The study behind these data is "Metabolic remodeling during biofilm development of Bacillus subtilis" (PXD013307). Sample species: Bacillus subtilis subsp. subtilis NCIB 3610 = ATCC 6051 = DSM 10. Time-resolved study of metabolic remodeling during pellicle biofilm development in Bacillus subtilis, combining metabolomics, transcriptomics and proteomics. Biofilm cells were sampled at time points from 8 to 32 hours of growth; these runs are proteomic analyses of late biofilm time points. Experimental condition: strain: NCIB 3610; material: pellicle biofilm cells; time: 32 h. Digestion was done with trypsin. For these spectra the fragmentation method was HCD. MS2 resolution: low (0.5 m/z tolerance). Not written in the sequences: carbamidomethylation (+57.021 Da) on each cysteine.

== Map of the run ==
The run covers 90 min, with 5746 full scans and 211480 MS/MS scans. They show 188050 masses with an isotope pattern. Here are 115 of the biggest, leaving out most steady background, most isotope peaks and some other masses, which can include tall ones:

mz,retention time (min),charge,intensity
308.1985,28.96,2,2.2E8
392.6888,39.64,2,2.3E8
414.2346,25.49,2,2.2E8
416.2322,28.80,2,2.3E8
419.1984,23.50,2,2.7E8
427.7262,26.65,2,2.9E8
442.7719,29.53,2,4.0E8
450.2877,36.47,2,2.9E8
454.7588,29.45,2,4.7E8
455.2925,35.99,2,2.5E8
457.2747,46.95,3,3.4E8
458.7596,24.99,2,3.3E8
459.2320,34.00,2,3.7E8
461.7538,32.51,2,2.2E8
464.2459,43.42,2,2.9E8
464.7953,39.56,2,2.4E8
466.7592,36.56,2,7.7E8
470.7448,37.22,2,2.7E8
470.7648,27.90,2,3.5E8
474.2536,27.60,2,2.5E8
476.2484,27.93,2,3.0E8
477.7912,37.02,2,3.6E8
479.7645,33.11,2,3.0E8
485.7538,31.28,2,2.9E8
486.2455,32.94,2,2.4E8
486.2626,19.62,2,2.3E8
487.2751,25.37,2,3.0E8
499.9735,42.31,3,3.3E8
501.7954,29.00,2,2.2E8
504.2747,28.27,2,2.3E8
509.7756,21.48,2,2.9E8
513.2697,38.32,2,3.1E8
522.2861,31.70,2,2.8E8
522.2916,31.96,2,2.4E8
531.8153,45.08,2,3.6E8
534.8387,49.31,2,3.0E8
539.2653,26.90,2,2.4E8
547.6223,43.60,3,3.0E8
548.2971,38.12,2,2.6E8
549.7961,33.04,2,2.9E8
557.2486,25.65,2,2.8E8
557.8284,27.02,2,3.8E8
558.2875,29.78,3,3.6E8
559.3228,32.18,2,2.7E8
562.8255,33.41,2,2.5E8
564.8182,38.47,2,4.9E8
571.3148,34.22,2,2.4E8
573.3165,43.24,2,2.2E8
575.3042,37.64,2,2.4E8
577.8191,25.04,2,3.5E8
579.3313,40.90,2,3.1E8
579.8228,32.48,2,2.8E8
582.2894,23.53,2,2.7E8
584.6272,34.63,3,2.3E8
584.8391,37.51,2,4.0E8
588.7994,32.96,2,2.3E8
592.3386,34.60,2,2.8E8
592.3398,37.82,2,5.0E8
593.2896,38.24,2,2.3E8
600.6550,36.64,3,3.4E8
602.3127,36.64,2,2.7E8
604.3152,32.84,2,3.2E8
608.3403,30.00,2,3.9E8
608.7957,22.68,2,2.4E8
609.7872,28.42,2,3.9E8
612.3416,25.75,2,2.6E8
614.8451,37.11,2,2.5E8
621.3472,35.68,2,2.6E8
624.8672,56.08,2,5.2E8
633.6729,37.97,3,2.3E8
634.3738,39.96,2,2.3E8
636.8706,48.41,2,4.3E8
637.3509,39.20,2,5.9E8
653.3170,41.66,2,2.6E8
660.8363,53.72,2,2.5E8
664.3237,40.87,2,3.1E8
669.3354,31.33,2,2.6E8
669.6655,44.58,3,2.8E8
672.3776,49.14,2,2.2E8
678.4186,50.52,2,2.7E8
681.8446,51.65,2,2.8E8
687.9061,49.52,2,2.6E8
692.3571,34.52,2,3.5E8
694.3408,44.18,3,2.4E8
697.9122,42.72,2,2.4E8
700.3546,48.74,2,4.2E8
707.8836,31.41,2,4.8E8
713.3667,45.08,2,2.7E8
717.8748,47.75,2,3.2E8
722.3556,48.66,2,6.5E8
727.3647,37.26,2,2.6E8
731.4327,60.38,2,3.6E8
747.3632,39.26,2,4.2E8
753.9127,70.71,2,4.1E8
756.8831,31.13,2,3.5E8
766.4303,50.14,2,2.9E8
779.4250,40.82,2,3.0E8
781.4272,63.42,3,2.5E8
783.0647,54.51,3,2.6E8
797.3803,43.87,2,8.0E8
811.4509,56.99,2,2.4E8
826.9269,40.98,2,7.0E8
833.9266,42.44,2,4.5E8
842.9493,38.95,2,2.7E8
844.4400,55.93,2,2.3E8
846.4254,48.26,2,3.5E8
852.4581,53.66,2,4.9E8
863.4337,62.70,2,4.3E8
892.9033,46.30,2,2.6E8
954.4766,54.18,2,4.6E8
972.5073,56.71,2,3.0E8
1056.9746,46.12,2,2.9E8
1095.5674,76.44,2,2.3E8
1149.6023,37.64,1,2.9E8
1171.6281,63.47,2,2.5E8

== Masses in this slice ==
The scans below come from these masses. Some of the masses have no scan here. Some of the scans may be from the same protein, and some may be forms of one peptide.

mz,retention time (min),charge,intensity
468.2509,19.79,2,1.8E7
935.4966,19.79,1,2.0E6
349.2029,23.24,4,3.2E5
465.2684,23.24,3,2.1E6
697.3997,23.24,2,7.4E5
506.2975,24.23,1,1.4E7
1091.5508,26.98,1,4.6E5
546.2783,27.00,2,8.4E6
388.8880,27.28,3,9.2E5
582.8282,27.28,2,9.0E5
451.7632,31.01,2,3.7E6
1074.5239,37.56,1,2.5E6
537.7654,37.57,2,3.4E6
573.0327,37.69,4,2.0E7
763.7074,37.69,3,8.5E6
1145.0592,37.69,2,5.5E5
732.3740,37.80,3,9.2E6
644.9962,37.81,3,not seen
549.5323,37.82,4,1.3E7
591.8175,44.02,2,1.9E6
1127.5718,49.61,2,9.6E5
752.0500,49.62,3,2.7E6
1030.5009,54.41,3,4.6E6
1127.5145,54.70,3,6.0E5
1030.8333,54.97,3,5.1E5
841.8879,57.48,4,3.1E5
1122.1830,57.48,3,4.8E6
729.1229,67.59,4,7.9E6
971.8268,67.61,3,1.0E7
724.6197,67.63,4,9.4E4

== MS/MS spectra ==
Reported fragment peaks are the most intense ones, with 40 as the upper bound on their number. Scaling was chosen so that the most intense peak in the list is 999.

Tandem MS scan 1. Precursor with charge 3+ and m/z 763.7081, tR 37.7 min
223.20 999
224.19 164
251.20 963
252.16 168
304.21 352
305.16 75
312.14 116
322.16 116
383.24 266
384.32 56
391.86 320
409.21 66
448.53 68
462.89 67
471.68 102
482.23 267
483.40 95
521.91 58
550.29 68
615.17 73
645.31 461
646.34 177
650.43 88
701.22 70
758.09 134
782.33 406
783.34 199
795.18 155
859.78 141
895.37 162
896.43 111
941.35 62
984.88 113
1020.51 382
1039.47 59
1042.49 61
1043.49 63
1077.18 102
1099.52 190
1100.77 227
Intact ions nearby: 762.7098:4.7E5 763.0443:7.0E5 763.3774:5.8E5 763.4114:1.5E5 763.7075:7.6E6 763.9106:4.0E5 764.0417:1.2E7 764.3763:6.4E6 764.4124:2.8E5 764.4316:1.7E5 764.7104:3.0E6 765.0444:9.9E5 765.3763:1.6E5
Best candidate: HLASYEGTTTEGFLHYVAHR
Confidence: 0.99
Source protein: Uric acid degradation bifunctional protein PucL (pucL, O32141)
Fragment ions:
* 223.20 = a2
* 251.20 = b2
* 304.21 = b3-18
* 312.14 = y2
* 322.16 = b3
* 383.24 = y3
* 384.32 = y3 isotope
* 391.86 = y6^2+
* 409.21 = b4
* 471.68 = b9-18^2+ or y12-18^3+
* 482.23 = y4
* 483.40 = y4 isotope
* 521.91 = y8^2+
* 550.29 = y9^2+
* 645.31 = y5
* 646.34 = y5 isotope
* 701.22 = b6
* 782.33 = y6
* 783.34 = y6 isotope
* 795.18 = y14^2+
* 859.78 = y15^2+
* 895.37 = y7
* 896.43 = y7 isotope
* 941.35 = y16^2+
* 984.88 = y17^2+
* 1042.49 = y8
* 1043.49 = b10-18
* 1099.52 = y9

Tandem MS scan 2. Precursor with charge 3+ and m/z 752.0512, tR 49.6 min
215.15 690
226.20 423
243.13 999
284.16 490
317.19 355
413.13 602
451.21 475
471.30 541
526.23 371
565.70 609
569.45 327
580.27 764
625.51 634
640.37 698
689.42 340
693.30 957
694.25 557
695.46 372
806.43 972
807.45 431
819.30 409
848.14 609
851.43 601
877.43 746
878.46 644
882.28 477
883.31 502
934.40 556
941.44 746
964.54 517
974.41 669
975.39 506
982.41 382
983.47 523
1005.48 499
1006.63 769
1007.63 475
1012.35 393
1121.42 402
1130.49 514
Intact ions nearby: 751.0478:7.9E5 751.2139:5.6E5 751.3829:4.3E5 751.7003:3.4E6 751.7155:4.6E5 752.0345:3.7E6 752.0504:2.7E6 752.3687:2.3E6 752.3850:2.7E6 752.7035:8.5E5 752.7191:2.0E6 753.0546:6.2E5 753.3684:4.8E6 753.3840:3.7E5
Best candidate: LESERETEFQQALIEIYR
Confidence: 0.99
Source protein: Uric acid degradation bifunctional protein PucL (pucL, O32141)
Fragment ions:
* 215.15 = a2
* 243.13 = b2
* 451.21 = y3
* 580.27 = y4
* 625.51 = b10^2+
* 689.42 = b11^2+
* 693.30 = y5
* 694.25 = y5 isotope
* 806.43 = y6
* 807.45 = y6 isotope
* 877.43 = y7
* 974.41 = b8
* 975.39 = b8 isotope
* 1005.48 = y8
* 1006.63 = y16^2+
* 1121.42 = b9

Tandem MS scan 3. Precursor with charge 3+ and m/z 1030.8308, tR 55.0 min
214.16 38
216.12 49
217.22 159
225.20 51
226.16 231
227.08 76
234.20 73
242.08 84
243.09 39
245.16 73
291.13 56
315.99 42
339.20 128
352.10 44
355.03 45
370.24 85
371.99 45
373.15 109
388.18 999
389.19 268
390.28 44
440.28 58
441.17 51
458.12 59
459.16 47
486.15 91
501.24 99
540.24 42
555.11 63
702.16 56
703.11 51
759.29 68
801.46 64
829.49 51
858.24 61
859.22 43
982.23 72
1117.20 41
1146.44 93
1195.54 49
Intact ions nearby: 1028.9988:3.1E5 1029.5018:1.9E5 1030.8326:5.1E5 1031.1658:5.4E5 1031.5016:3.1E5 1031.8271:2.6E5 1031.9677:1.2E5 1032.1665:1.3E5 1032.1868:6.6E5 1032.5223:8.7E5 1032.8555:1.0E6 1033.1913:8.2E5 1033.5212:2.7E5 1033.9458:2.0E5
Best candidate: FPQLTDVSFQSQN[+0.9840]HTWDTVVEEIPGSK
Confidence: 0.45
Other candidates: FPQLTDVSFQ[+0.9840]SQNHTWDTVVEEIPGSK (0.15); FPQLTDVSFQSQ[+0.9840]NHTWDTVVEEIPGSK (0.15); FPQLTDVSFQSQNHTWDTVVEEIPGSK at M+1 (0.10); other (0.15)
Source protein: Uric acid degradation bifunctional protein PucL (pucL, O32141)
Fragment ions (first sequence):
* 216.12 = y2-18
* 217.22 = a2 or y2-17
* 234.20 = y2
* 245.16 = b2
* 291.13 = y3
* 370.24 = y4-18
* 373.15 = b3
* 388.18 = y4
* 389.19 = y4 isotope
* 486.15 = b4
* 501.24 = y5
* 702.16 = b6
* 759.29 = y7
* 801.46 = b7
* 1117.20 = b19^2+
* 1146.44 = b10-17

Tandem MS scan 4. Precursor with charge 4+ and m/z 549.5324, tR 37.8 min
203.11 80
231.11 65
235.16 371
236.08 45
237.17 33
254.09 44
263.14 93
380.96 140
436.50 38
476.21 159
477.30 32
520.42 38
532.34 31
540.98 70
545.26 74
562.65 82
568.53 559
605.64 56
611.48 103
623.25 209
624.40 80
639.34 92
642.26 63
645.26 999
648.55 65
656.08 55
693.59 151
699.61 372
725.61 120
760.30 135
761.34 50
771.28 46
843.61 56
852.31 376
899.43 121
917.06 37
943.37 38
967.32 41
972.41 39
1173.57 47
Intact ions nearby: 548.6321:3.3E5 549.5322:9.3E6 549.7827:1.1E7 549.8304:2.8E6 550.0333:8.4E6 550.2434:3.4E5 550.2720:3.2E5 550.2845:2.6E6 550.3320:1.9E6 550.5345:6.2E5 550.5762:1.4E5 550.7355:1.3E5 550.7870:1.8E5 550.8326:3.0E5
Best candidate: VYTEPRPPYGFQHFTVTR
Confidence: 0.99
Source protein: Uric acid degradation bifunctional protein PucL (pucL, O32141)
Fragment ions:
* 235.16 = a2
* 263.14 = b2
* 380.96 = y6^2+
* 476.21 = y4
* 477.30 = y4 isotope
* 568.53 = y14^3+
* 611.48 = y15^3+
* 623.25 = y5
* 624.40 = y5 isotope
* 645.26 = y16^3+ or b11-18^2+
* 693.59 = y17-18^3+ or y17-17^3+
* 699.61 = y17^3+
* 725.61 = y12^2+
* 760.30 = y6
* 761.34 = y6 isotope
* 852.31 = y14^2+

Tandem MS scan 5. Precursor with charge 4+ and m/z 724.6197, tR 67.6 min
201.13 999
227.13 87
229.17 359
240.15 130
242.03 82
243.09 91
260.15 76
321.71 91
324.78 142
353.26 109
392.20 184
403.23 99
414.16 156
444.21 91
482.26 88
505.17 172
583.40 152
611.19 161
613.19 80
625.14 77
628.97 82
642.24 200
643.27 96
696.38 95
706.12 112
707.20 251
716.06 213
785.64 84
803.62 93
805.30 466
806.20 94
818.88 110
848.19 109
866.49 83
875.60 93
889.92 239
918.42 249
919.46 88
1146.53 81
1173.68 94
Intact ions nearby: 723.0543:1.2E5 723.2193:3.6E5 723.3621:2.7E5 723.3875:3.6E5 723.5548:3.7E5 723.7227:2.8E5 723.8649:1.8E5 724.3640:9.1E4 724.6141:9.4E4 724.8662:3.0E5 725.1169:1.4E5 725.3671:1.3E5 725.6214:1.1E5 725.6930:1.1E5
Best candidate: DLAST[-18.0106]VFHELETPSIQNLIYHIGCR
Confidence: 0.10
Other candidates: DLAS[-18.0106]TVFHELETPSIQNLIYHIGCR (0.10); DLASTVFHELET[-18.0106]PSIQNLIYHIGCR (0.05); other (0.75)
The fragments leave the site open.
Source protein: Uric acid degradation bifunctional protein PucL (pucL, O32141), if the peptide is right
Fragment ions (first sequence):
* 201.13 = a2
* 229.17 = b2
* 321.71 = y5^2+
* 392.20 = y3
* 403.23 = y6^2+
* 505.17 = y4
* 613.19 = b11^2+
* 625.14 = y5-17
* 642.24 = y5
* 643.27 = y5 isotope
* 805.30 = y6
* 806.20 = y6 isotope
* 889.92 = y23^3+
* 918.42 = y7
* 919.46 = y7 isotope

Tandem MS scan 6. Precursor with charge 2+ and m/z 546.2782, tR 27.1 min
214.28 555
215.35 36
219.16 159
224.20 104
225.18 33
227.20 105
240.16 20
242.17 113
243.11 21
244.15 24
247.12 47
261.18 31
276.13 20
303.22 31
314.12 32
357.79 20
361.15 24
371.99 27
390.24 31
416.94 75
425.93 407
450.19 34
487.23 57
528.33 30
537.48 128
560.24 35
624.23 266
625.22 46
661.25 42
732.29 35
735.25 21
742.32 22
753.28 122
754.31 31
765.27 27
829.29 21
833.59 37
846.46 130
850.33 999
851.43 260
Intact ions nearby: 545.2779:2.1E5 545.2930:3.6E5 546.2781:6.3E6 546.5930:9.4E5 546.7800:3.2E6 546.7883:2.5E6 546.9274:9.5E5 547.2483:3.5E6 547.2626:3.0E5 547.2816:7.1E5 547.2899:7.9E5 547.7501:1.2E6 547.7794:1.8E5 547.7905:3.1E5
Best candidate: QIPESSFAGR
Confidence: 0.99
Source protein: Uric acid degradation bifunctional protein PucL (pucL, O32141)
Fragment ions:
* 214.28 = a2
* 224.20 = b2-18
* 242.17 = b2
* 303.22 = y3
* 425.93 = y8^2+
* 537.48 = precursor-18^2+
* 624.23 = y6
* 735.25 = y7-18
* 753.28 = y7
* 754.31 = y7 isotope
* 850.33 = y8
* 851.43 = y8 isotope

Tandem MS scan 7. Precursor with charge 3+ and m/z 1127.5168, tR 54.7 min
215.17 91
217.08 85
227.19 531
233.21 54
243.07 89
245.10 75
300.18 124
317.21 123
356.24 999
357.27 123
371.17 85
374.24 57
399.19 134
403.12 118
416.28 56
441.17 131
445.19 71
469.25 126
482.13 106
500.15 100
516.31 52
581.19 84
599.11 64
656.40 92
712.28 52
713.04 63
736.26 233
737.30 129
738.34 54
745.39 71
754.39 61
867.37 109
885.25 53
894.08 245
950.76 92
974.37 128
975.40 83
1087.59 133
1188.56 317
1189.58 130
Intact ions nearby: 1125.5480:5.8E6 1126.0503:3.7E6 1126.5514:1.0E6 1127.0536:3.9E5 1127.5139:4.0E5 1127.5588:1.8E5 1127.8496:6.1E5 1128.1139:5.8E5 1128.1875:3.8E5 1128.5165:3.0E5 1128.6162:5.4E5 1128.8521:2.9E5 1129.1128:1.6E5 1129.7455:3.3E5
Best candidate: FLDTYSHM[+15.9949]DTITLTGEDIPFEAMPAYEEK
Confidence: 0.55
Other candidates: other (0.45)
Source protein: Uric acid degradation bifunctional protein PucL (pucL, O32141), if the peptide is right
Fragment ions:
* 233.21 = a2
* 243.07 = b2-18
* 656.40 = y11^2+
* 713.04 = y12^2+
* 736.26 = y6
* 737.30 = y6 isotope
* 867.37 = y7

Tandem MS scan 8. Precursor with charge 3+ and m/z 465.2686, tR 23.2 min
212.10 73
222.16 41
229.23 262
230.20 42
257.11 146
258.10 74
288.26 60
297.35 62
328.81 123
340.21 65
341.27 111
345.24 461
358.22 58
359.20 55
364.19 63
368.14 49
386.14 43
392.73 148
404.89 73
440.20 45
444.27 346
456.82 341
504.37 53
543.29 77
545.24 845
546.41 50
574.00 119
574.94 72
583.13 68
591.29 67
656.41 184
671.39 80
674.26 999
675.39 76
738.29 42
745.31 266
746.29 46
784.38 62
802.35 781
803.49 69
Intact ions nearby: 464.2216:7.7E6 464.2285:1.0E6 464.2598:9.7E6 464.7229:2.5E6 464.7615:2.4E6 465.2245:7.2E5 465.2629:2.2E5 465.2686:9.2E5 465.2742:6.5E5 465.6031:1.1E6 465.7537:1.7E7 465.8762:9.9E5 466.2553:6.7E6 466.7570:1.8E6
Best candidate: TKQDIHQALLAR
Confidence: 0.90
Source protein: Uric acid degradation bifunctional protein PucL (pucL, O32141)
Fragment ions:
* 212.10 = b2-18
* 229.23 = y2-17
* 341.27 = y3-18 or b3-17
* 358.22 = b3
* 404.89 = y7^2+
* 543.29 = y5
* 574.00 = y10-18^2+
* 671.39 = y6

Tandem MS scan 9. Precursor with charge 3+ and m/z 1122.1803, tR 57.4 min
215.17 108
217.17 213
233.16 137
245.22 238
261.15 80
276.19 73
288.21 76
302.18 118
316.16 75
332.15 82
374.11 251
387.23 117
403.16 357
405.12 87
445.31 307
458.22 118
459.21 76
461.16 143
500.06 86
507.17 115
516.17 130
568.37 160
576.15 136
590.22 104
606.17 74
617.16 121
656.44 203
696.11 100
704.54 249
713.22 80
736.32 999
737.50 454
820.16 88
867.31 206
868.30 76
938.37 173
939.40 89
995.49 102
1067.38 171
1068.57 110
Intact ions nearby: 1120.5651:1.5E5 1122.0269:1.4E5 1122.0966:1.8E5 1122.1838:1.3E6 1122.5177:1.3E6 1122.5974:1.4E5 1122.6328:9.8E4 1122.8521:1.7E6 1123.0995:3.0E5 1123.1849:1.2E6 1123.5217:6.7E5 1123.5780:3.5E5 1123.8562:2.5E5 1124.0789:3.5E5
Best candidate: FLDTYSHMDTITLTGEDIPFEAMPAYEEK
Confidence: 0.90
Source protein: Uric acid degradation bifunctional protein PucL (pucL, O32141)
Fragment ions:
* 233.16 = a2
* 261.15 = b2
* 276.19 = y2
* 387.23 = y3-18
* 405.12 = y3
* 606.17 = b10^2+
* 656.44 = y11^2+
* 736.32 = y6
* 737.50 = y6 isotope
* 820.16 = b14^2+
* 867.31 = y7
* 868.30 = y7 isotope
* 938.37 = y8
* 939.40 = y8 isotope
* 995.49 = b8
* 1067.38 = y9
* 1068.57 = y9 isotope

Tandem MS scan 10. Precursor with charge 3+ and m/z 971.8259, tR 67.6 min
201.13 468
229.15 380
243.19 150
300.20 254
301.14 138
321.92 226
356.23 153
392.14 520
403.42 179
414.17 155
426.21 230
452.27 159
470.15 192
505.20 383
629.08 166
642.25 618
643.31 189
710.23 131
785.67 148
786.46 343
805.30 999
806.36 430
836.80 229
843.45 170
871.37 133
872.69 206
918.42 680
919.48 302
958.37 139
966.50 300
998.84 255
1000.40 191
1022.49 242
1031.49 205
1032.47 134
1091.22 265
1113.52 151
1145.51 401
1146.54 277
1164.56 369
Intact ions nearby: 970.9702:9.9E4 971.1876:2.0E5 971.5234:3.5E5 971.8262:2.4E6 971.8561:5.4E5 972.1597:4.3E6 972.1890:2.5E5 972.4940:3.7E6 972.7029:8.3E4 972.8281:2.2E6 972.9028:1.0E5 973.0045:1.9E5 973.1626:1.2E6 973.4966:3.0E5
Best candidate: DLASTVFHELETPSIQNLIYHIGCR
Confidence: 0.99
Source protein: Uric acid degradation bifunctional protein PucL (pucL, O32141)
Fragment ions:
* 201.13 = a2
* 229.15 = b2
* 300.20 = b3
* 392.14 = y3
* 403.42 = y6^2+
* 470.15 = b5-18
* 505.20 = y4
* 642.25 = y5
* 643.31 = y5 isotope
* 785.67 = y13^2+
* 805.30 = y6
* 806.36 = y6 isotope
* 836.80 = y14^2+
* 843.45 = y21^3+ or a8
* 871.37 = b8
* 918.42 = y7
* 919.48 = y7 isotope
* 998.84 = b18^2+
* 1000.40 = b9
* 1022.49 = y17^2+
* 1031.49 = y8
* 1032.47 = y8 isotope
* 1113.52 = b10
* 1145.51 = y9
* 1146.54 = y9 isotope
* 1164.56 = y19^2+

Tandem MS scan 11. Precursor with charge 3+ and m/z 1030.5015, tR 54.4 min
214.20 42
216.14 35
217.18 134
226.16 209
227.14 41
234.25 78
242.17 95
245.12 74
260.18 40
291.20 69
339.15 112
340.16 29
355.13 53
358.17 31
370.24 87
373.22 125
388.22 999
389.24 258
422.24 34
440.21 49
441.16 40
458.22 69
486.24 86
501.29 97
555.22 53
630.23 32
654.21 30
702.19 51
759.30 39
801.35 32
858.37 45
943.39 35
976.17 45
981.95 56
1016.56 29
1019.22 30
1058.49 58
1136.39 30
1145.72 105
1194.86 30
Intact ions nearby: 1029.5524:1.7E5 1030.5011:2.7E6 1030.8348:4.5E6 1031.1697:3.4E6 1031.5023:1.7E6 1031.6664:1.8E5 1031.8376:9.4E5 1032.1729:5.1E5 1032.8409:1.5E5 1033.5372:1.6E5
Best candidate: FPQLTDVSFQSQNHTWDTVVEEIPGSK
Confidence: 0.99
Source protein: Uric acid degradation bifunctional protein PucL (pucL, O32141)
Fragment ions:
* 216.14 = y2-18
* 217.18 = a2 or y2-17
* 234.25 = y2
* 242.17 = y5-18^2+
* 245.12 = b2
* 291.20 = y3
* 355.13 = b3-18
* 370.24 = y4-18
* 373.22 = b3
* 388.22 = y4
* 389.24 = y4 isotope
* 458.22 = a4
* 486.24 = b4
* 501.29 = y5
* 630.23 = y6
* 702.19 = b6
* 759.30 = y7
* 801.35 = b7
* 858.37 = y8
* 1016.56 = b17^2+
* 1194.86 = y21^2+

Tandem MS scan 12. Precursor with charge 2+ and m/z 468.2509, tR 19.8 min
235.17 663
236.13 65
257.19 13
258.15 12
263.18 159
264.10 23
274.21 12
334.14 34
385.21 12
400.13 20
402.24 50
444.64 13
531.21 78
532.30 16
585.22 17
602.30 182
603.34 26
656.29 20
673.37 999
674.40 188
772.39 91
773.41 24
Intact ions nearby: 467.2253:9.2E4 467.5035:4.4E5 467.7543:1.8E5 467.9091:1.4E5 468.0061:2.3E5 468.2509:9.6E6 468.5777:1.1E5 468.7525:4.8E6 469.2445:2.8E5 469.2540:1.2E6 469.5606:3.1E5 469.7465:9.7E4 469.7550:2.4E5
Best candidate: YVAAEQVR
Confidence: 0.99
Source protein: Uric acid degradation bifunctional protein PucL (pucL, O32141)
Fragment ions:
* 235.17 = a2
* 257.19 = y2-17
* 263.18 = b2
* 274.21 = y2
* 334.14 = b3
* 385.21 = y3-17
* 402.24 = y3
* 531.21 = y4
* 532.30 = y4 isotope
* 602.30 = y5
* 603.34 = y5 isotope
* 656.29 = y6-17
* 673.37 = y6
* 674.40 = y6 isotope
* 772.39 = y7
* 773.41 = y7 isotope

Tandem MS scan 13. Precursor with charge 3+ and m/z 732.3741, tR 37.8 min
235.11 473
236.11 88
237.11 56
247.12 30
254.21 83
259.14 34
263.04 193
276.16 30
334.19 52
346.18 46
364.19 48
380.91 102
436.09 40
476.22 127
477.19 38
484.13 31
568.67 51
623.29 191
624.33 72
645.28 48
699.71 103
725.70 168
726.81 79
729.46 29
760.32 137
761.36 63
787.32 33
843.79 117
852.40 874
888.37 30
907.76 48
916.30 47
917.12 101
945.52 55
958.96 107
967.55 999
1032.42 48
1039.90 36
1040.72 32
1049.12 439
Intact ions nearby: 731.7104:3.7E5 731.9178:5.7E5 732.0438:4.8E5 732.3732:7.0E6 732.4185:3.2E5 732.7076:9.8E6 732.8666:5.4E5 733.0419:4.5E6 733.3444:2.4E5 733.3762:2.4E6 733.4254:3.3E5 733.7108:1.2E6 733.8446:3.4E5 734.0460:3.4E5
The same neutral mass as scan 4, in a different charge state and at about the same time. Shared peaks include scan 4's b2, y4, y5, y6, y6^2+, y12^2+, y14^2+ and y17^3+.
Best candidate: VYTEPRPPYGFQHFTVTR
Confidence: 0.99
Source protein: Uric acid degradation bifunctional protein PucL (pucL, O32141)
Fragment ions:
* 235.11 = a2
* 259.14 = y2-17
* 263.04 = b2
* 276.16 = y2
* 346.18 = b3-18
* 364.19 = b3
* 380.91 = y6^2+
* 476.22 = y4
* 477.19 = y4 isotope
* 623.29 = y5
* 624.33 = y5 isotope
* 699.71 = y17^3+
* 725.70 = y12^2+
* 760.32 = y6
* 761.36 = y6 isotope
* 787.32 = b13^2+
* 852.40 = y14^2+
* 888.37 = y7

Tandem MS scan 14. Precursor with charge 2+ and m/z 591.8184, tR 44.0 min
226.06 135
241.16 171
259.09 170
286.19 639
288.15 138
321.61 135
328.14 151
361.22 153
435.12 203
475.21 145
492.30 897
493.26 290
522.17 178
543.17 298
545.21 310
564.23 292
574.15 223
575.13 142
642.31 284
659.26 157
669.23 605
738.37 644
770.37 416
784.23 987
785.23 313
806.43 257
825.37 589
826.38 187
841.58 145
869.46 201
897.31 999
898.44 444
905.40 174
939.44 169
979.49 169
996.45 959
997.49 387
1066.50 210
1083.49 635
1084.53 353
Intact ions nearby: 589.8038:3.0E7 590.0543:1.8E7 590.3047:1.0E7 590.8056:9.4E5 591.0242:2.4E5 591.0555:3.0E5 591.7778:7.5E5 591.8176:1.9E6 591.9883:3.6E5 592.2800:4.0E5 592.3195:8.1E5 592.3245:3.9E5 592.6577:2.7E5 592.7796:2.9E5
Best candidate: VSGNSFVGFIR
Confidence: 0.99
Source protein: Uric acid degradation bifunctional protein PucL (pucL, O32141)
Fragment ions:
* 226.06 = b3-18
* 288.15 = y2
* 435.12 = y3
* 475.21 = y4-17
* 492.30 = y4
* 493.26 = y4 isotope
* 564.23 = a6
* 574.15 = b6-18
* 738.37 = y6
* 825.37 = y7
* 826.38 = y7 isotope
* 939.44 = y8
* 979.49 = y9-17
* 996.45 = y9
* 997.49 = y9 isotope
* 1066.50 = y10-17
* 1083.49 = y10
* 1084.53 = y10 isotope

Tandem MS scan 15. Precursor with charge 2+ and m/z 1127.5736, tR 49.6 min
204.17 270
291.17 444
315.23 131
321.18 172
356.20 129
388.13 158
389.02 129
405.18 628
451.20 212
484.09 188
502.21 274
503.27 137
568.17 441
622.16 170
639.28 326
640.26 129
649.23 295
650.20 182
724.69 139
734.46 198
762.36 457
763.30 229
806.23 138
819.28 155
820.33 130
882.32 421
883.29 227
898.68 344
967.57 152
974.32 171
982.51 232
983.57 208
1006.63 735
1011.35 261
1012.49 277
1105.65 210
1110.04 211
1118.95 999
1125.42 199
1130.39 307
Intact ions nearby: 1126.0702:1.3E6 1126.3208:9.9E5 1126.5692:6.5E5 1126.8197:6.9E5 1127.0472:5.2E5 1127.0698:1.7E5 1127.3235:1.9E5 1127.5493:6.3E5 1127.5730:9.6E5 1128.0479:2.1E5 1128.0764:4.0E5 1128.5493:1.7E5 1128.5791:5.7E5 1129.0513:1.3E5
Same neutral mass as scan 2, at another charge and at about the same time. Recurring here: that scan's b8, y3, y6 and y16^2+.
Best candidate: LESERETEFQQALIEIYR
Confidence: 0.90
Source protein: Uric acid degradation bifunctional protein PucL (pucL, O32141)
Fragment ions:
* 321.18 = y2-17
* 451.20 = y3
* 806.23 = y6
* 898.68 = y14^2+
* 974.32 = b8
* 1006.63 = y16^2+
* 1118.95 = precursor-18^2+

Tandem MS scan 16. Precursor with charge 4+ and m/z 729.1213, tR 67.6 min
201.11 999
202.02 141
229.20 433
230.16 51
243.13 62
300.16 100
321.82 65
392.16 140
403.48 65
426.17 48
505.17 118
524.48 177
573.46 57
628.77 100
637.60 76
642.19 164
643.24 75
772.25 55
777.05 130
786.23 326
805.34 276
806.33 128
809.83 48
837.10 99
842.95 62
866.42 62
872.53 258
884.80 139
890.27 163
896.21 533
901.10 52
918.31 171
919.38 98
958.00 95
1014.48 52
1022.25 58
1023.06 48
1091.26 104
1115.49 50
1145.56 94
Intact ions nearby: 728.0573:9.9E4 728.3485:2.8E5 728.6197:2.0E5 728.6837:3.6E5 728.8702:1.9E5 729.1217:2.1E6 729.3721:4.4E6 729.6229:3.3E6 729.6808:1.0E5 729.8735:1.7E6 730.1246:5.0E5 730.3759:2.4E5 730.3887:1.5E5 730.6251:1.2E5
Same neutral mass as scan 10, at another charge and at about the same time. Shared peaks include that scan's b3, y3, y4, y5, y6, y7, y9 and y17^2+.
Best candidate: DLASTVFHELETPSIQNLIYHIGCR
Confidence: 0.99
Source protein: Uric acid degradation bifunctional protein PucL (pucL, O32141)
Fragment ions:
* 201.11 = a2
* 229.20 = b2
* 300.16 = b3
* 321.82 = y5^2+
* 392.16 = y3
* 505.17 = y4
* 524.48 = y13^3+
* 573.46 = y9^2+
* 642.19 = y5
* 643.24 = y5 isotope
* 786.23 = y13^2+
* 805.34 = y6
* 806.33 = y6 isotope
* 884.80 = b16^2+
* 896.21 = y23^3+
* 901.10 = y15^2+
* 918.31 = y7
* 919.38 = y7 isotope
* 1014.48 = y8-17
* 1022.25 = y17^2+
* 1145.56 = y9

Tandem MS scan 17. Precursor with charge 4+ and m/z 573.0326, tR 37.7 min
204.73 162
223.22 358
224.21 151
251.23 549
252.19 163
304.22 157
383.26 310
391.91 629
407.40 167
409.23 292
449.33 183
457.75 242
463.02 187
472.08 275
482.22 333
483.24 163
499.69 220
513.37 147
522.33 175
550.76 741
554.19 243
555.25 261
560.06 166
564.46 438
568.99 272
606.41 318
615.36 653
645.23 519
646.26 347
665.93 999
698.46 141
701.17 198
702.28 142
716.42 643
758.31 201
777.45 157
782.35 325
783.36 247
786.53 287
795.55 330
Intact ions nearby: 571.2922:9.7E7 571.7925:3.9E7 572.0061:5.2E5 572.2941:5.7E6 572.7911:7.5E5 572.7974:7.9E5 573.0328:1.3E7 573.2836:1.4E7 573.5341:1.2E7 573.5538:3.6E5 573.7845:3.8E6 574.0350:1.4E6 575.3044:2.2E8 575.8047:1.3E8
The same neutral mass as scan 1, at another charge and at about the same time. Shared peaks include scan 1's b2, b4, b6, y3, y4, y5, y6 and y6^2+.
Best candidate: HLASYEGTTTEGFLHYVAHR
Confidence: 0.90
Source protein: Uric acid degradation bifunctional protein PucL (pucL, O32141)
Fragment ions:
* 223.22 = a2
* 251.23 = b2
* 304.22 = b3-18
* 383.26 = y3
* 391.91 = y6^2+
* 409.23 = b4
* 482.22 = y4
* 554.19 = b5-18
* 645.23 = y5
* 701.17 = b6
* 758.31 = b7
* 782.35 = y6

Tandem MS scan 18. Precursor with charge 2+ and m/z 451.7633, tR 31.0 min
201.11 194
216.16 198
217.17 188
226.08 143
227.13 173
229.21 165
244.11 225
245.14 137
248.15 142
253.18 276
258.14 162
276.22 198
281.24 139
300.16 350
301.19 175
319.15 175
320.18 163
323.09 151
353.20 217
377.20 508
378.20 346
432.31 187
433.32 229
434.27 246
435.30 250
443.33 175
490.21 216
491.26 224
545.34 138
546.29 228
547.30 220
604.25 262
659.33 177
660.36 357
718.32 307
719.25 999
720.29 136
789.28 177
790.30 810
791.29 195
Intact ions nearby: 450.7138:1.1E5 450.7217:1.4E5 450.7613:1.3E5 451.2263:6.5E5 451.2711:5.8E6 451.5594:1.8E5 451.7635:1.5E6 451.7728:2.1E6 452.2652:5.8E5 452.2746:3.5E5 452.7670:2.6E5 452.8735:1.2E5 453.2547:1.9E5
Best candidate: LADIITEK
Confidence: 0.99
Source protein: Uric acid degradation bifunctional protein PucL (pucL, O32141)
Fragment ions:
* 258.14 = y2-18
* 276.22 = y2
* 300.16 = b3
* 377.20 = y3
* 490.21 = y4
* 718.32 = y6
* 789.28 = y7

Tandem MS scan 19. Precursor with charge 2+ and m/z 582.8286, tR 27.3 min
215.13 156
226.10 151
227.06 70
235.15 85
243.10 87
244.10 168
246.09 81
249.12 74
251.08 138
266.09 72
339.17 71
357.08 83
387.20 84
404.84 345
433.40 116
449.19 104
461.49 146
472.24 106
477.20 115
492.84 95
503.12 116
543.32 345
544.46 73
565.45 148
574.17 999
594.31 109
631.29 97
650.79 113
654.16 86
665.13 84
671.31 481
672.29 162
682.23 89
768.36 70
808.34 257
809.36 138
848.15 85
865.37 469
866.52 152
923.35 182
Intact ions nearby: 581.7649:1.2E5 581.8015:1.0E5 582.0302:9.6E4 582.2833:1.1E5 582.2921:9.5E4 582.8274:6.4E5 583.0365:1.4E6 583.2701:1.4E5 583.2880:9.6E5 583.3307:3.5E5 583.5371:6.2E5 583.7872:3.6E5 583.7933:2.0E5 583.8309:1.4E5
Compared with scan 8, this peptide measures about 229.14 Da lighter. Shared peaks include scan 8's y5, y6 and y7^2+.
Best candidate: QDIHQALLAR
Confidence: 0.99
Source protein: Uric acid degradation bifunctional protein PucL (pucL, O32141)
Fragment ions:
* 226.10 = b2-18
* 244.10 = b2
* 246.09 = y2
* 339.17 = b3-18
* 357.08 = b3
* 404.84 = y7^2+
* 461.49 = y8^2+
* 472.24 = y4
* 477.20 = b4-17
* 543.32 = y5
* 544.46 = y5 isotope
* 574.17 = precursor-18^2+
* 671.31 = y6
* 672.29 = y6 isotope
* 808.34 = y7
* 809.36 = y7 isotope

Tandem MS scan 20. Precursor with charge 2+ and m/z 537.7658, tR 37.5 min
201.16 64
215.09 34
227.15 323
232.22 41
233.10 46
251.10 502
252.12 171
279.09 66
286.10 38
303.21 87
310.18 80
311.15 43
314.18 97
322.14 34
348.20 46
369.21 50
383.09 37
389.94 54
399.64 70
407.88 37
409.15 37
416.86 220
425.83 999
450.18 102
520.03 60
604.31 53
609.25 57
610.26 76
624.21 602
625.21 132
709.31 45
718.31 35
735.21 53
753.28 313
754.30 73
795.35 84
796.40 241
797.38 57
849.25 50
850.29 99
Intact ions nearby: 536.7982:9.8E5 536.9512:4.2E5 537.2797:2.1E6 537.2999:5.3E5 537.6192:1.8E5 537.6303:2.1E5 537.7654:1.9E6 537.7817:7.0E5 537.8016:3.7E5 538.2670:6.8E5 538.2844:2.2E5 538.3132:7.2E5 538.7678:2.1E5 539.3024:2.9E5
Relative to scan 6, the neutral mass is about 17.02 Da lighter. Shared peaks include that scan's y3, y6, y7, y8 and y8^2+.
Best candidate: [-17.0265]-QIPESSFAGR
Confidence: 0.99
Source protein: Uric acid degradation bifunctional protein PucL (pucL, O32141)
Fragment ions:
* 215.09 = y2-17
* 232.22 = y2
* 286.10 = y3-17
* 303.21 = y3
* 322.14 = b3
* 416.86 = y8-18^2+
* 425.83 = y8^2+
* 450.18 = y4
* 624.21 = y6
* 735.21 = y7-18
* 753.28 = y7
* 850.29 = y8

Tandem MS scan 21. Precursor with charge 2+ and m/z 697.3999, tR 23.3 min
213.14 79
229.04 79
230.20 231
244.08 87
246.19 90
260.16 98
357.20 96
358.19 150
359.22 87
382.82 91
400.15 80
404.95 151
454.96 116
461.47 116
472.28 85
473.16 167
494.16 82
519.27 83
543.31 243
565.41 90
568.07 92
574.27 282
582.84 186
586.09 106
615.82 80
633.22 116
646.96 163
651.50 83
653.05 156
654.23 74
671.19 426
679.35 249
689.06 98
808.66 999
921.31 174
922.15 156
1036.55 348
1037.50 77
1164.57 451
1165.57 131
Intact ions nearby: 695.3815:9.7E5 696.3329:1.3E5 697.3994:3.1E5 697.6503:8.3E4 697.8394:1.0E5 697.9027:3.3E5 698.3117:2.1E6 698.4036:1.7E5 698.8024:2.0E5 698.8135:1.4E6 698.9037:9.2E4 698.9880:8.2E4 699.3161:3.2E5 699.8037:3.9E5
Same neutral mass as scan 8, in a different charge state and at about the same time. Shared peaks include scan 8's b3, y5, y6 and y7^2+.
Best candidate: TKQDIHQALLAR
Confidence: 0.99
Source protein: Uric acid degradation bifunctional protein PucL (pucL, O32141)
Fragment ions:
* 213.14 = b2-17
* 229.04 = y2-17
* 230.20 = b2
* 246.19 = y2
* 358.19 = b3
* 404.95 = y7^2+
* 461.47 = y8^2+
* 472.28 = y4
* 473.16 = b4
* 543.31 = y5
* 568.07 = b5-18
* 582.84 = y10^2+
* 586.09 = b5
* 646.96 = y11^2+
* 671.19 = y6
* 808.66 = y7
* 921.31 = y8
* 1036.55 = y9
* 1037.50 = y9 isotope
* 1164.57 = y10
* 1165.57 = y10 isotope

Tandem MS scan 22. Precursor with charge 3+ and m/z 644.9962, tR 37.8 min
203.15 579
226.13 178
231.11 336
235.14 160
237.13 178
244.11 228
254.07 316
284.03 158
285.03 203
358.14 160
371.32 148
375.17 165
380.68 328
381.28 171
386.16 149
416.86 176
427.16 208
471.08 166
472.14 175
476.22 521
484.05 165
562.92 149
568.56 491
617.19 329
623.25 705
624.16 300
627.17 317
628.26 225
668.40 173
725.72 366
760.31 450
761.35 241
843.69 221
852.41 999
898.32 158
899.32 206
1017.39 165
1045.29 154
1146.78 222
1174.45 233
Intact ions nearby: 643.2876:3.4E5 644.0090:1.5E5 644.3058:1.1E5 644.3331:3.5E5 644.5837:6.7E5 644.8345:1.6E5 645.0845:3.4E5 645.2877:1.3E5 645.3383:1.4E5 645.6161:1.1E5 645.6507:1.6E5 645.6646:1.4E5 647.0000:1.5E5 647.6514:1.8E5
Against scan 13, this peptide measures about 262.13 Da lighter. Shared peaks include scan 13's y4, y5, y6, y6^2+, y12^2+ and y14^2+.
Best candidate: TEPRPPYGFQHFTVTR
Confidence: 0.99
Source protein: Uric acid degradation bifunctional protein PucL (pucL, O32141)
Fragment ions:
* 203.15 = a2
* 231.11 = b2
* 358.14 = y3-17
* 375.17 = y3
* 380.68 = y6^2+
* 476.22 = y4
* 484.05 = b4 or y12^3+
* 568.56 = y14^3+
* 623.25 = y5
* 624.16 = y5 isotope
* 725.72 = y12^2+
* 760.31 = y6
* 761.35 = y6 isotope
* 852.41 = y14^2+
* 898.32 = b8
* 1045.29 = b9

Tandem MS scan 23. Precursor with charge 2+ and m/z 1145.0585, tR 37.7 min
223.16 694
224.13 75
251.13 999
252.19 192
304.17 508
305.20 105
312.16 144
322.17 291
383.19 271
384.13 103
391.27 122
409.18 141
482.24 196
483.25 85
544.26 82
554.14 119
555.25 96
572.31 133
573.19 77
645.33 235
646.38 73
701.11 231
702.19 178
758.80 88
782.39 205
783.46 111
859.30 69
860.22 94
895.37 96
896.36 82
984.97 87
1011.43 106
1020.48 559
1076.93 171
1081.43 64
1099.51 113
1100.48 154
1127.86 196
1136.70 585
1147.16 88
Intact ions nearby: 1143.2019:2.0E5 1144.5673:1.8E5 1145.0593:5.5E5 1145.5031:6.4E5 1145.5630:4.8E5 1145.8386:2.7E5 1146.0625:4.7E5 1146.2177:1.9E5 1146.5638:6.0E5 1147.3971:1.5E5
The same neutral mass as scan 1, at another charge and at about the same time. The peaks in common include that scan's b3, b4, y2, y3, y4, y5, y6 and y9.
Best candidate: HLASYEGTTTEGFLHYVAHR
Confidence: 0.99
Source protein: Uric acid degradation bifunctional protein PucL (pucL, O32141)
Fragment ions:
* 223.16 = a2
* 251.13 = b2
* 304.17 = b3-18
* 312.16 = y2
* 322.17 = b3
* 383.19 = y3
* 391.27 = b4-18
* 409.18 = b4
* 482.24 = y4
* 483.25 = y4 isotope
* 544.26 = a5
* 572.31 = b5
* 645.33 = y5
* 646.38 = y5 isotope
* 782.39 = y6
* 783.46 = y6 isotope
* 859.30 = b8
* 895.37 = y7 or b16-18^2+
* 1020.48 = y18^2+
* 1081.43 = y9-18
* 1099.51 = y9

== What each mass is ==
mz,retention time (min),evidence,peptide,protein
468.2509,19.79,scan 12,YVAAEQVR,pucL
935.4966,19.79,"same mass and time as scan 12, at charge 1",YVAAEQVR,pucL
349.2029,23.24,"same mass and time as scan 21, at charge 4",TKQDIHQALLAR,pucL
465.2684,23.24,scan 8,TKQDIHQALLAR,pucL
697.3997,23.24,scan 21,TKQDIHQALLAR,pucL
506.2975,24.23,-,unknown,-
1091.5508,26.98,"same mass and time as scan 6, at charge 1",QIPESSFAGR,pucL
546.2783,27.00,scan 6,QIPESSFAGR,pucL
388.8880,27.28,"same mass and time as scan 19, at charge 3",QDIHQALLAR,pucL
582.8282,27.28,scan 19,QDIHQALLAR,pucL
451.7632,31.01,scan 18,LADIITEK,pucL
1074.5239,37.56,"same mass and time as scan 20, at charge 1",[-17.0265]-QIPESSFAGR,pucL
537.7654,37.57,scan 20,[-17.0265]-QIPESSFAGR,pucL
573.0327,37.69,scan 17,HLASYEGTTTEGFLHYVAHR,pucL
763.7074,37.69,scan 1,HLASYEGTTTEGFLHYVAHR,pucL
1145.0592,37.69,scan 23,HLASYEGTTTEGFLHYVAHR,pucL
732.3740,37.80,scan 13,VYTEPRPPYGFQHFTVTR,pucL
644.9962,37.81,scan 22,TEPRPPYGFQHFTVTR,pucL
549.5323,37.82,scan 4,VYTEPRPPYGFQHFTVTR,pucL
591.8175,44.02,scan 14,VSGNSFVGFIR,pucL
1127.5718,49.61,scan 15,LESERETEFQQALIEIYR,pucL
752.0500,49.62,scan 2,LESERETEFQQALIEIYR,pucL
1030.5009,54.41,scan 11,FPQLTDVSFQSQNHTWDTVVEEIPGSK,pucL
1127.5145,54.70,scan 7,FLDTYSHM[+15.9949]DTITLTGEDIPFEAMPAYEEK (uncertain),"pucL, if the peptide is right"
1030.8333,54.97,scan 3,FPQLTDVSFQSQN[+0.9840]HTWDTVVEEIPGSK (modification uncertain),pucL
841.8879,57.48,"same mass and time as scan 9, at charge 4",FLDTYSHMDTITLTGEDIPFEAMPAYEEK,pucL
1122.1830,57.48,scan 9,FLDTYSHMDTITLTGEDIPFEAMPAYEEK,pucL
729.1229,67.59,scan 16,DLASTVFHELETPSIQNLIYHIGCR,pucL
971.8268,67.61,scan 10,DLASTVFHELETPSIQNLIYHIGCR,pucL
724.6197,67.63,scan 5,DLAST[-18.0106]VFHELETPSIQNLIYHIGCR (only a guess),"pucL, if the peptide is right"

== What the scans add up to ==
- Scans 1, 2, 3, 4, 6, 8, 9, 10, 11, 12, 13, 14, 15, 16, 17, 18, 19, 20, 21, 22 and 23: 13 peptides of Uric acid degradation bifunctional protein PucL (pucL, O32141). These scans cover residues 124-153, 159-166, 197-206, 249-297, 344-354, 392-424, 429-455 and 458-475 of its 494 residues. Scans 5 and 7 may belong here too.